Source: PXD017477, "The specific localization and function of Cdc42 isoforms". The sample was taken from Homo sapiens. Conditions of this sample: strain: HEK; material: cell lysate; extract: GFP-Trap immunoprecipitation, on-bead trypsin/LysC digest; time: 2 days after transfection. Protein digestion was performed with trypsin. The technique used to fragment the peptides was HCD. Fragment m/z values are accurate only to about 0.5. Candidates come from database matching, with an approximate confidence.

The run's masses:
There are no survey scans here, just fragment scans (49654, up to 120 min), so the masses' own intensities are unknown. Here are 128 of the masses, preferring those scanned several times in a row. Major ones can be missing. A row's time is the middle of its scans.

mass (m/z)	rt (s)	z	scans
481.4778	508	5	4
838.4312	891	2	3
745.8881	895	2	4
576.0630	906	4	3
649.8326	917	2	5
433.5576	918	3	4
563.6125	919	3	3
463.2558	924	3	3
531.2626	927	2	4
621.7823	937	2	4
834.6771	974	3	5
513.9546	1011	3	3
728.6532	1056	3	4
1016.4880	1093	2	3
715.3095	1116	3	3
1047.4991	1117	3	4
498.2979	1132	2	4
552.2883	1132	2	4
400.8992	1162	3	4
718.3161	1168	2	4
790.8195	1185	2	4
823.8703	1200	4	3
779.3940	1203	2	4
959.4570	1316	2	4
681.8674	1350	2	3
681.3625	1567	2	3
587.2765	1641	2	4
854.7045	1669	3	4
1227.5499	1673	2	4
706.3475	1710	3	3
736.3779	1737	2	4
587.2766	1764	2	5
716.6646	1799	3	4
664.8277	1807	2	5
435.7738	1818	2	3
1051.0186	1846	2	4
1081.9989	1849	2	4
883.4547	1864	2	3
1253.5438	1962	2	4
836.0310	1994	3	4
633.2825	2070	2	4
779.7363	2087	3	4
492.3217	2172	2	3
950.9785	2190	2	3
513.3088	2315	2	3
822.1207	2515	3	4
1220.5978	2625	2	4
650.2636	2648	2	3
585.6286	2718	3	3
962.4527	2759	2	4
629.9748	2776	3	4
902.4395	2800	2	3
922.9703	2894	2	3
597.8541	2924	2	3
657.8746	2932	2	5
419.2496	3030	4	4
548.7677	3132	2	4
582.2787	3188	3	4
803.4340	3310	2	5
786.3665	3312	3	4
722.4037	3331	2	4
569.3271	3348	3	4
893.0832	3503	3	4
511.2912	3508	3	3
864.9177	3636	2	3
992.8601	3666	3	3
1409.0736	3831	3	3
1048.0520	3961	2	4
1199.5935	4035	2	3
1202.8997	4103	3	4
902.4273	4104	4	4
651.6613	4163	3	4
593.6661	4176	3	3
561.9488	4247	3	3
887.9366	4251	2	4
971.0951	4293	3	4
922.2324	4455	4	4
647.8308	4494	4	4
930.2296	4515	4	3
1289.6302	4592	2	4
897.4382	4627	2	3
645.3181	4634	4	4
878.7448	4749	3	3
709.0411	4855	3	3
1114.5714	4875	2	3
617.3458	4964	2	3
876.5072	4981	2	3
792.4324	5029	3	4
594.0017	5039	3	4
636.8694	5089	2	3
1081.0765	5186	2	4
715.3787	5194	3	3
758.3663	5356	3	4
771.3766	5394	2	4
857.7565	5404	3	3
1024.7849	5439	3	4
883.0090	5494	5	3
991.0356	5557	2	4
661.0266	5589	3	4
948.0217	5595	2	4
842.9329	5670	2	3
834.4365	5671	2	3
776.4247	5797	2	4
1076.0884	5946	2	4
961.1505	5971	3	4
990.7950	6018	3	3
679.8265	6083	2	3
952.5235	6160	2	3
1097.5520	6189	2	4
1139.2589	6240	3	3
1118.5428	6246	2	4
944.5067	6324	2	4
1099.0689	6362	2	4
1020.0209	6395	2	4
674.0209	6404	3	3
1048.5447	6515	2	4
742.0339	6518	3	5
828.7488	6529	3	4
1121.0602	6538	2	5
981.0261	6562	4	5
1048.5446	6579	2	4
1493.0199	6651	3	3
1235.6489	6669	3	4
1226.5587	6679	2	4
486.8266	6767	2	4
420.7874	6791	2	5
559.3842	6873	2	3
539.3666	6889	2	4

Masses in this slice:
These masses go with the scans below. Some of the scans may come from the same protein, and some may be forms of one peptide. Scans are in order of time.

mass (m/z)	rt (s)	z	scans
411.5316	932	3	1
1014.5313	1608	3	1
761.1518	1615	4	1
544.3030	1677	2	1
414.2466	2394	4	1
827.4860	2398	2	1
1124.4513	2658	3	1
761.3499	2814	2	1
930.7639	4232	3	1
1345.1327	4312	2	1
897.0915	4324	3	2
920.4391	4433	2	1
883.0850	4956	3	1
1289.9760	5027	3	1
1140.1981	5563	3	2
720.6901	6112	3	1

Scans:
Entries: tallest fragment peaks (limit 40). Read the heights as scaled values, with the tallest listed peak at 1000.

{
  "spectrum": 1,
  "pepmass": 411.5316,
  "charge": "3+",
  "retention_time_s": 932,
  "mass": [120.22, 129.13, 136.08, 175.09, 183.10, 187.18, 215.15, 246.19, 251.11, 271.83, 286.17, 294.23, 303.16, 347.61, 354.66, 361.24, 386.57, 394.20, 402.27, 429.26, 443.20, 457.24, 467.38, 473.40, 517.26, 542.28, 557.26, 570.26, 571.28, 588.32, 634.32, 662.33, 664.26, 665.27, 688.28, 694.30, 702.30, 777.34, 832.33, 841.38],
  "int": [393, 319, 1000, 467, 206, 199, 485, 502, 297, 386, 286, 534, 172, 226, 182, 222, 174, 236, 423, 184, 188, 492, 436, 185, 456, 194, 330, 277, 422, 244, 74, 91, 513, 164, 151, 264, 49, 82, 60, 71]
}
Fragment assignments: no ion series assigned
Peptide call: unassigned

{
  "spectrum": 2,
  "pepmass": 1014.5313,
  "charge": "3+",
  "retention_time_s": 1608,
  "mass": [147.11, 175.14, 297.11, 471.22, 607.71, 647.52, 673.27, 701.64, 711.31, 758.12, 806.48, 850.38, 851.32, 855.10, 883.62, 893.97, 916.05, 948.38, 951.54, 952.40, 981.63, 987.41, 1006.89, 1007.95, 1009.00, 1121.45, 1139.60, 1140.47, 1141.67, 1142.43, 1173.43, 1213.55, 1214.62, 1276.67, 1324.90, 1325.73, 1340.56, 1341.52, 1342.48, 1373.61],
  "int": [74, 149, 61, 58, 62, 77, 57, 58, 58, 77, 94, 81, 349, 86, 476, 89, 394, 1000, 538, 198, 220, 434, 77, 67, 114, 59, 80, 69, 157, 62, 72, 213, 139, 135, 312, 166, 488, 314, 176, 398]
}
Fragment assignments: y1 at 175.14, y15++ at 758.12, y16++ at 806.48, y17++ at 855.10, y21++ at 1009.00, y21+++ at 673.27, y26+++ at 851.32, y27++ at 1324.90, y27+++ at 883.62, y28++ at 1373.61, y28+++ at 916.05, y29+++ at 948.38, b3 at 297.11, b12 at 1139.60, b12 M+1 at 1140.47
Peptide call: QAPPPPPPSRGGPPPPPPPPHNSGPPPPPAR
ID confidence: 90%
Alternative assignments: none close
Protein: Actin nucleation-promoting factor WASL (WASL, O00401)

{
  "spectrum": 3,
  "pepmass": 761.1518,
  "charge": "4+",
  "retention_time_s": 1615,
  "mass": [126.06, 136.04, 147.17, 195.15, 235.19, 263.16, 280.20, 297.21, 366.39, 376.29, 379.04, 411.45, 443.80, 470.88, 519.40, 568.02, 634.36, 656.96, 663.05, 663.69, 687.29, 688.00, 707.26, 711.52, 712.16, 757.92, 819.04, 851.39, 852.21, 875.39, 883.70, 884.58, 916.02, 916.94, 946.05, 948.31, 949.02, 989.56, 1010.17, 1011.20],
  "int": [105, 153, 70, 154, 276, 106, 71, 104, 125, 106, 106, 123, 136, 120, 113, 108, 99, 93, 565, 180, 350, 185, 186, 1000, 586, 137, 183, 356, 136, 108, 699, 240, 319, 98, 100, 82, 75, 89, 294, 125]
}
Same neutral mass as scan 2, in a different charge state and at about the same time. Recurring here: scan 2's b3, y15++, y27+++, y28+++ and y29+++.
Fragment assignments: y6 at 634.36, y7++ at 366.39, y9 at 875.39, y10 at 989.56, y15++ at 757.92, y25+++ at 819.04, y27+++ at 883.70, y28+++ at 916.02, y29+++ at 948.31, b3 at 297.21, y5-H2O at 519.40, b3-NH3 at 280.20, b4-H2O at 376.29, y26+++ or b9-H2O at 851.39
Peptide call: QAPPPPPPSRGGPPPPPPPPHNSGPPPPPAR
ID confidence: 90%
Alternative assignments: none close
Protein: Actin nucleation-promoting factor WASL (WASL, O00401)

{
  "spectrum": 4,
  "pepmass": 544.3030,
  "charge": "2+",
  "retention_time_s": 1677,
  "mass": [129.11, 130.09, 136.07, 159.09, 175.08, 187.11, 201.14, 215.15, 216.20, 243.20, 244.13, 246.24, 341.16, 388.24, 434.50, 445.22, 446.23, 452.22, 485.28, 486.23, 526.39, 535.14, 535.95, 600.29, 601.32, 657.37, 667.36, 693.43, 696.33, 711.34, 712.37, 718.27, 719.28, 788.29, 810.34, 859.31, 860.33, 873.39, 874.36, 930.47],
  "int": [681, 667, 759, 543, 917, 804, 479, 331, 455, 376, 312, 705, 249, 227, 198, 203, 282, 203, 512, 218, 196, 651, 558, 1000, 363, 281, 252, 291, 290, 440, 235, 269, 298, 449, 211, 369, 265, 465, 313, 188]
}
Fragment assignments: no ion series assigned
Peptide call: no peptide assigned

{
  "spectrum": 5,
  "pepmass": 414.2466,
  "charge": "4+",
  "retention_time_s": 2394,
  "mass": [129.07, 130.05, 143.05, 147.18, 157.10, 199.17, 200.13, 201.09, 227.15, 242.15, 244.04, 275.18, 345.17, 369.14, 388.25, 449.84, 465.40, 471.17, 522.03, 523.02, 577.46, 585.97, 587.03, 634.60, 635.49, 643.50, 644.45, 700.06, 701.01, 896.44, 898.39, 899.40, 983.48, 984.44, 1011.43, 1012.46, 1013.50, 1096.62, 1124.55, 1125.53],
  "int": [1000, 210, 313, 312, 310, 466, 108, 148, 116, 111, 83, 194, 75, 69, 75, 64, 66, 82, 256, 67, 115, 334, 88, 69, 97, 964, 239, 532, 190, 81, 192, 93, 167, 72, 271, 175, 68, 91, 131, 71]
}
Fragment assignments: y1 at 147.18, y2 at 275.18, y3 at 388.25, y8++ at 465.40, y9++ at 522.03, y10++ at 585.97, y11++ at 643.50, y12++ at 700.06, b2 at 143.05, b4 at 369.14, y1-H2O at 129.07
Peptide call: AALLDQIREGAQLKK
ID confidence: 99%
Alternative assignments: none close
Protein: Actin nucleation-promoting factor WASL (WASL, O00401)

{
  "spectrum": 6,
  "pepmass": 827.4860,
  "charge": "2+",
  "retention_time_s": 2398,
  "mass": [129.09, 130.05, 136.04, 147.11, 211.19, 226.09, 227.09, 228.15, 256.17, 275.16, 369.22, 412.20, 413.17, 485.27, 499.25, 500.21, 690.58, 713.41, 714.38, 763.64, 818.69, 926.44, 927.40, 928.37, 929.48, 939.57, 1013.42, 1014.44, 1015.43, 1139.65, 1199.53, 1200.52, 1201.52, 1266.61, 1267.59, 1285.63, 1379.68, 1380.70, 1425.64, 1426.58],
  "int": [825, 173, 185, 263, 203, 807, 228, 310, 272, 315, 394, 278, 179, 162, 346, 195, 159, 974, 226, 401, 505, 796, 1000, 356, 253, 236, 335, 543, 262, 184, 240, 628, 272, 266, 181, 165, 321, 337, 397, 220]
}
The same neutral mass as scan 5, at another charge and at about the same time. The peaks in common include scan 5's b4, y1 and y2.
Fragment assignments: y1 at 147.11, y2 at 275.16, y8 at 929.48, y11 at 1285.63, b3 at 256.17, b4 at 369.22, b12 at 1266.61, b13 at 1379.68, b13++ at 690.58, y1-H2O at 129.09, y4-NH3 at 499.25, a3 at 228.15, precursor-H2O++ at 818.69, b12 M+1 at 1267.59
Peptide call: AALLDQIREGAQLKK
ID confidence: 90%
Alternative assignments: none close
Protein: Actin nucleation-promoting factor WASL (WASL, O00401)

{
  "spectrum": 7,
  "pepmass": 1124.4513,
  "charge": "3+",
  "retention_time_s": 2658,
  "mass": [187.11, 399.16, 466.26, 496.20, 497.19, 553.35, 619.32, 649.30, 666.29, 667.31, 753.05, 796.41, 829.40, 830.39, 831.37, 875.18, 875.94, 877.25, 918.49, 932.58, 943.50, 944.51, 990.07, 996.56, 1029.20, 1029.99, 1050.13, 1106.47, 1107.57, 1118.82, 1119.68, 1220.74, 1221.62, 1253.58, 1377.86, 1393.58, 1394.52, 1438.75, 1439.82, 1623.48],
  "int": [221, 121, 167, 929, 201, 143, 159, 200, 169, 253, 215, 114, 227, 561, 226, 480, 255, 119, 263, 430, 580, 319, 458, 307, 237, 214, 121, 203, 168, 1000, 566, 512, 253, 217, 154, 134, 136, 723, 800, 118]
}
Fragment assignments: y6 at 619.32, y8 at 877.25, y12 at 1393.58, y14 at 1623.48, y22+++ at 829.40, y25++ at 1438.75, y27+++ at 1050.13, b4 at 496.20, b13++ at 753.05, b15++ at 875.18, b16++ at 932.58, b17++ at 990.07, b23+++ at 918.49, b4 M+1 at 497.19, y12 M+1 at 1394.52
Peptide call: SHRDPFFGGMTRDEDDDEEEEEEGGSWGR
ID confidence: 90%
Alternative assignments: none close
Protein: HCLS1-associated protein X-1 (HAX1, O00165)

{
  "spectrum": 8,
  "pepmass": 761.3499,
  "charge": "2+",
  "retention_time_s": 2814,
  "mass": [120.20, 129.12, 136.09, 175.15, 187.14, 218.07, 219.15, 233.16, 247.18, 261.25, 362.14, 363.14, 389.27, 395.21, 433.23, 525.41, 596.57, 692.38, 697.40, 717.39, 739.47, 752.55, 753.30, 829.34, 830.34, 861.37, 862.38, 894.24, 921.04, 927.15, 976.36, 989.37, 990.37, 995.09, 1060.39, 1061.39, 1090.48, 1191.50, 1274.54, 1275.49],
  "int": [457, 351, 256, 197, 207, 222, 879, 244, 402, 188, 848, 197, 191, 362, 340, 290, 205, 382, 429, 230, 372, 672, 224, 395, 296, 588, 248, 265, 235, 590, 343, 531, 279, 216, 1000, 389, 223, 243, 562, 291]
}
Fragment assignments: y1 at 175.15, y3 at 389.27, y6 at 692.38, y7 at 829.34, y8 at 976.36, y9 at 1090.48, y10 at 1191.50, y10++ at 596.57, b2 at 218.07, precursor-H2O++ at 752.55, imm F at 120.20
Peptide call: NCLTNFHGMDLTR
ID confidence: 90%
Alternative assignments: none close
Protein: Small ribosomal subunit protein eS1 (RPS3A, P61247)

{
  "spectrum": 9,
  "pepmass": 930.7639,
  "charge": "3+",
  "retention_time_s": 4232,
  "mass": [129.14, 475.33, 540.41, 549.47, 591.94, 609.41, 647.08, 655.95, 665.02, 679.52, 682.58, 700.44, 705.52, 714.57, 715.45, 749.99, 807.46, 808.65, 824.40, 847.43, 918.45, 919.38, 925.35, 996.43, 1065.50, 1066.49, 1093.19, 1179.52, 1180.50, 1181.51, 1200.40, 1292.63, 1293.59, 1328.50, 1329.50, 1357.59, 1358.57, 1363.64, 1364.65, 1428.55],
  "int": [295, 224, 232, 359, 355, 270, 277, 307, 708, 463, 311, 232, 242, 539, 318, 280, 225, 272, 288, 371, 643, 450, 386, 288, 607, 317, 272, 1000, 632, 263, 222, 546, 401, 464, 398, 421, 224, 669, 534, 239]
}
Fragment assignments: y4 at 475.33, y7 at 847.43, y8 at 918.45, y9 at 1065.50, y10 at 1179.52, y11 at 1292.63, y11++ at 647.08, y12 at 1363.64, y12++ at 682.58, y20++ at 1093.19, y22+++ at 808.65, b7 at 824.40, b9 at 996.43, b10++ at 549.47, b11 at 1200.40, b12 at 1328.50, b12++ at 665.02, b13++ at 714.57, b14++ at 749.99, b10-H2O++ at 540.41, b13-H2O++ at 705.52, y1-H2O or y2-H2O++ at 129.14, y8 M+1 at 919.38, y9 M+1 at 1066.49, y10 M+1 at 1180.50, y11 M+1 at 1293.59, b12 M+1 at 1329.50, y12 M+1 at 1364.65
Peptide call: GYFHTFAGDTCQVALNFANEEEAKK
ID confidence: 90%
Alternative assignments: none close
Protein: Actin nucleation-promoting factor WASL (WASL, O00401)

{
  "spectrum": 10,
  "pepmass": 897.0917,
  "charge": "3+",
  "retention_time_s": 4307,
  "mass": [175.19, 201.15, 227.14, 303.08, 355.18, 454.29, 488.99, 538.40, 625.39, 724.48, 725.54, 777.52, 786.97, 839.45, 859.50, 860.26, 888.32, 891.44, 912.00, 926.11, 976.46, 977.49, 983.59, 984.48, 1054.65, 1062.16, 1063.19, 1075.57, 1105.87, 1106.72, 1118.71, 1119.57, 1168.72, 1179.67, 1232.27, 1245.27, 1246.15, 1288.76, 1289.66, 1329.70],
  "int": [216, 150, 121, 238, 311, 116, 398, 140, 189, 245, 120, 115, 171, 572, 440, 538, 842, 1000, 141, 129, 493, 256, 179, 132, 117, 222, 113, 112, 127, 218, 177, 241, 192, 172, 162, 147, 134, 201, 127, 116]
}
Fragment assignments: y1 at 175.19, y4 at 538.40, y5 at 625.39, y6 at 724.48, y7 at 839.45, y8 at 976.46, y8++ at 488.99, y9 at 1075.57, y21++ at 1245.27, y22++ at 1288.76, y22+++ at 859.50, b2 at 201.15, b16++ at 926.11, b17++ at 983.59, precursor-H2O+++ at 891.44, y6 M+1 at 725.54, y8 M+1 at 977.49
Peptide call: ISM[+15.9949]FCHVE[-18.0106]PEQVICVHDVSSIYR
ID confidence: 15%
Alternative assignments: ISM[+15.9949]FCHVEPE[-18.0106]QVICVHDVSSIYR (prob. 15%)
Protein: CTP synthase 1 (CTPS1, P17812), if the peptide is right

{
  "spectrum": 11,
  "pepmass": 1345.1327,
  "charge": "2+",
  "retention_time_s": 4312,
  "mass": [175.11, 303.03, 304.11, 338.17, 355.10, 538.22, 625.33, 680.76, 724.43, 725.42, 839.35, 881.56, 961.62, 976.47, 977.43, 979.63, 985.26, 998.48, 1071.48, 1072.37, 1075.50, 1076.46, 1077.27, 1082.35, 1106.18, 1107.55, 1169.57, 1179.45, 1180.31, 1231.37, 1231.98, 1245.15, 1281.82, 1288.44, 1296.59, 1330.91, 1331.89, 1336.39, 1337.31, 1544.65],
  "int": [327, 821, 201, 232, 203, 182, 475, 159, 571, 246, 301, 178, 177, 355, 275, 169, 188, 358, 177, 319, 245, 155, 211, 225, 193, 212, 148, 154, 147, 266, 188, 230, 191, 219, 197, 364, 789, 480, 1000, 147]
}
Fragment assignments: y1 at 175.11, y2 at 338.17, y4 at 538.22, y5 at 625.33, y6 at 724.43, y7 at 839.35, y8 at 976.47, y9 at 1075.50, y21++ at 1245.15, y22++ at 1288.44, precursor-H2O++ at 1336.39, y6 M+1 at 725.42, y8 M+1 at 977.43, y9 M+1 at 1076.46
Peptide call: ISM[+15.9949]FCHVE[-18.0106]PEQVICVHDVSSIYR
ID confidence: 15%
Alternative assignments: ISM[+15.9949]FCHVEPE[-18.0106]QVICVHDVSSIYR (prob. 15%); IS[-18.0106]M[+15.9949]FCHVEPEQVICVHDVSSIYR (prob. 10%)
Protein: CTP synthase 1 (CTPS1, P17812), if the peptide is right

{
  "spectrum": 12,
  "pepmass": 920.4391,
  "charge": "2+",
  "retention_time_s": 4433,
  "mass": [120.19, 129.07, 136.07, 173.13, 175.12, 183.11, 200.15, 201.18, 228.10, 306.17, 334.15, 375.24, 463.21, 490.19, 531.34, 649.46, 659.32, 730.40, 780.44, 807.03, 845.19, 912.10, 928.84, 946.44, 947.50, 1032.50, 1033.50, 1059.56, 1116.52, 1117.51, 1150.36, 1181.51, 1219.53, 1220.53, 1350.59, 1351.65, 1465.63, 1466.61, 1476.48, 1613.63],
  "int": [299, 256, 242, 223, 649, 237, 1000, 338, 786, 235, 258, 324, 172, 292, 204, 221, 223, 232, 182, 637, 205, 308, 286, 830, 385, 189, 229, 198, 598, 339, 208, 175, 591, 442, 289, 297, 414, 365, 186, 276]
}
Fragment assignments: y1 at 175.12, y4 at 531.34, y5 at 659.32, y6 at 730.40, y8 at 946.44, y9 at 1059.56, y10 at 1116.52, y11 at 1219.53, y12 at 1350.59, y13 at 1465.63, y14++ at 807.03, b2 at 228.10, b3 at 375.24, b4 at 490.19, b11 at 1181.51, a2 at 200.15, imm F at 120.19, y8 M+1 at 947.50, y10 M+1 at 1117.51, y11 M+1 at 1220.53, y12 M+1 at 1351.65, y13 M+1 at 1466.61
Peptide call: NLFDMCGISEAQLKDR
ID confidence: 90%
Alternative assignments: none close
Protein: Actin nucleation-promoting factor WASL (WASL, O00401)

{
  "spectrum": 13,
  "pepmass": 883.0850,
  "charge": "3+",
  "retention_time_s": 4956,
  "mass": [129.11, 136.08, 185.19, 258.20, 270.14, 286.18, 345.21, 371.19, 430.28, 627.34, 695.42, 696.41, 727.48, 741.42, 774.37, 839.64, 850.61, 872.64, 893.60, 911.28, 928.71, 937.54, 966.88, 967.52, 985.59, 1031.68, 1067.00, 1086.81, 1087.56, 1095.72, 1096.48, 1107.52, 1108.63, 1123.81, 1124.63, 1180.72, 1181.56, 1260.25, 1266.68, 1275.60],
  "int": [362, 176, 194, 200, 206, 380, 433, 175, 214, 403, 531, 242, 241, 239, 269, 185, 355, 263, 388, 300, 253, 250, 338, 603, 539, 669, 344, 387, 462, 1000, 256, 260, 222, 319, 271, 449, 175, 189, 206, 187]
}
Fragment assignments: y6 at 627.34, y7 at 774.37, y10 at 1107.52, y17++ at 893.60, y18++ at 966.88, y19++ at 1031.68, y20++ at 1095.72, y22++ at 1180.72, b4 at 345.21, b14++ at 727.48, b18++ at 937.54, b3-H2O at 270.14, b18-H2O++ at 928.71, a5 at 430.28, y10 M+1 at 1108.63
Peptide call: SSLGIQEFSACMQASPVHFPNGSPR
ID confidence: 90%
Alternative assignments: none close
Protein: Dedicator of cytokinesis protein 4 (DOCK4, Q8N1I0)

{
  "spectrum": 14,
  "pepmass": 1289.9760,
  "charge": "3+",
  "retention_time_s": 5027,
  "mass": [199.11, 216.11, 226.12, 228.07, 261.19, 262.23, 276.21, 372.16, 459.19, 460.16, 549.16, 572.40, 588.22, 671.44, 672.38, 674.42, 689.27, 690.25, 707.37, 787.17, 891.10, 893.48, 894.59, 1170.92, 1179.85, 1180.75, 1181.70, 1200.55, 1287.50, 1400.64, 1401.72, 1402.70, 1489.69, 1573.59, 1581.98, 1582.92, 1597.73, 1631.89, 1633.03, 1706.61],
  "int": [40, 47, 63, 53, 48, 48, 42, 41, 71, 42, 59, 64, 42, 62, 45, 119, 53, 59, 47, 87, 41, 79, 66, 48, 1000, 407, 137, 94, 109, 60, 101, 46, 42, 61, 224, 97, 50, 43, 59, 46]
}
Fragment assignments: y2 at 262.23, y5 at 549.16, y9 at 893.48, y11++ at 572.40, y12 at 1200.55, y13 at 1287.50, y14 at 1400.64, y29++ at 1489.69, y32++ at 1631.89, b4 at 372.16, b5 at 459.19, b7 at 707.37, b3-H2O at 226.12, b6-H2O at 588.22, b7-H2O at 689.27, b8-NH3 at 787.17, a3 at 216.11
Peptide call: GSVQSFTPSPVEYHSPGLISNSPVLSGSYSSGISSLSR
ID confidence: 90%
Alternative assignments: none close
Protein: Dedicator of cytokinesis protein 4 (DOCK4, Q8N1I0)

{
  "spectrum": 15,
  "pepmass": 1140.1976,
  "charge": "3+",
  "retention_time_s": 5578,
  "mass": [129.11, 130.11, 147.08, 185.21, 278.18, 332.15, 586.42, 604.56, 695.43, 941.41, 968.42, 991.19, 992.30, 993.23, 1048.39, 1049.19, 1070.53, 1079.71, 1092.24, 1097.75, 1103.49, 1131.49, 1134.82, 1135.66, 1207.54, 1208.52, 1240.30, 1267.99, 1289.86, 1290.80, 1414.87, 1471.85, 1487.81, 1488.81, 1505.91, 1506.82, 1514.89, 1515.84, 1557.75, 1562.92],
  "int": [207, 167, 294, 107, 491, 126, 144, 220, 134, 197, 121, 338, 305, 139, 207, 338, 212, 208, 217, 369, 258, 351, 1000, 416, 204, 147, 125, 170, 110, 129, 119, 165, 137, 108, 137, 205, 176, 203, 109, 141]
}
Fragment assignments: y1 at 147.08, y2 at 278.18, y8 at 941.41, y9 at 1070.53, y10 at 1207.54, y10++ at 604.56, y27++ at 1506.82, b23++ at 1289.86, b27++ at 1514.89, y1-H2O at 129.11, b10-H2O++ at 586.42, b14-H2O at 1557.75, b20-H2O++ at 1097.75, y10 M+1 at 1208.52
Peptide call: FRCPEALFQPS[-18.0106]FLGM[+15.9949]ESCGIHETTFNSIMK
ID confidence: 10%
Alternative assignments: FRCPEALFQPSFLGM[+15.9949]E[-18.0106]SCGIHETTFNSIMK (prob. 10%); FRCPEALFQPSFLGM[+15.9949]ES[-18.0106]CGIHETTFNSIMK (prob. 10%)
Protein: Actin, cytoplasmic 1 (ACTB, P60709) (or a close relative), if the peptide is right

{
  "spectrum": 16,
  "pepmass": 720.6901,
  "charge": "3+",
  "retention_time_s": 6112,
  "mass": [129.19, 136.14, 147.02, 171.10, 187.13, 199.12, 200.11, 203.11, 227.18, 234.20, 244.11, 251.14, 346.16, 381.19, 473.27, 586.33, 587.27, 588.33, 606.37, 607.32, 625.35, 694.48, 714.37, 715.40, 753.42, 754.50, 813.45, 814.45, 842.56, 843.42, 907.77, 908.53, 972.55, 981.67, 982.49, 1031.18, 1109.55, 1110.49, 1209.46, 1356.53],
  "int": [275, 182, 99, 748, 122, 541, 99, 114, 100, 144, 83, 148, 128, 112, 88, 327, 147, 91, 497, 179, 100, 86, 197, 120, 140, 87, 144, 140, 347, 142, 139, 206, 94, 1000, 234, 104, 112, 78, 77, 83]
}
Fragment assignments: y1 at 147.02, y2 at 234.20, y3 at 381.19, y6 at 606.37, y7 at 753.42, y10 at 1109.55, y15++ at 842.56, y16++ at 907.77, y17++ at 981.67, y18++ at 1031.18, b2 at 199.12, b3 at 346.16, y1-H2O at 129.19, y17-H2O++ at 972.55, a2 at 171.10, y6 M+1 at 607.32, y7 M+1 at 754.50, y10 M+1 at 1110.49
Peptide call: VVFMGDDTWKDLFPGAFSK
ID confidence: 99%
Alternative assignments: none close
Protein: GPI ethanolamine phosphate transferase 3, catalytic subunit (PIGO, Q8TEQ8)

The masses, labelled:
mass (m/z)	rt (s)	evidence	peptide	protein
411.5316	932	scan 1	unlabelled	-
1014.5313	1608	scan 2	QAPPPPPPSRGGPPPPPPPPHNSGPPPPPAR	WASL
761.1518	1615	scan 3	QAPPPPPPSRGGPPPPPPPPHNSGPPPPPAR	WASL
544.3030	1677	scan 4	unlabelled	-
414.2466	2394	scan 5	AALLDQIREGAQLKK	WASL
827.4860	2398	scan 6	AALLDQIREGAQLKK	WASL
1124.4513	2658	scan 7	SHRDPFFGGMTRDEDDDEEEEEEGGSWGR	HAX1
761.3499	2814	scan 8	NCLTNFHGMDLTR	RPS3A
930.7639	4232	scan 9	GYFHTFAGDTCQVALNFANEEEAKK	WASL
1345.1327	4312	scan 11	ISM[+15.9949]FCHVE[-18.0106]PEQVICVHDVSSIYR (only a guess)	CTPS1, if the peptide is right
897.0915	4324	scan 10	ISM[+15.9949]FCHVE[-18.0106]PEQVICVHDVSSIYR (only a guess)	CTPS1, if the peptide is right
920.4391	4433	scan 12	NLFDMCGISEAQLKDR	WASL
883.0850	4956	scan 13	SSLGIQEFSACMQASPVHFPNGSPR	DOCK4
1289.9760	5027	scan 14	GSVQSFTPSPVEYHSPGLISNSPVLSGSYSSGISSLSR	DOCK4
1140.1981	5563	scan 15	FRCPEALFQPS[-18.0106]FLGM[+15.9949]ESCGIHETTFNSIMK (only a guess)	ACTB (or a close relative), if the peptide is right
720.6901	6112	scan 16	VVFMGDDTWKDLFPGAFSK	PIGO

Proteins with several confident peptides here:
- Scans 2, 3, 5, 6, 9 and 12: 4 peptides of Actin nucleation-promoting factor WASL (WASL, O00401). These scans cover residues 105-129, 234-249, 275-305 and 407-421 of its 505 residues.
- Scans 13 and 14: 2 peptides of Dedicator of cytokinesis protein 4 (DOCK4, Q8N1I0). These scans cover residues 1585-1609 and 1819-1856 of its 1966 residues.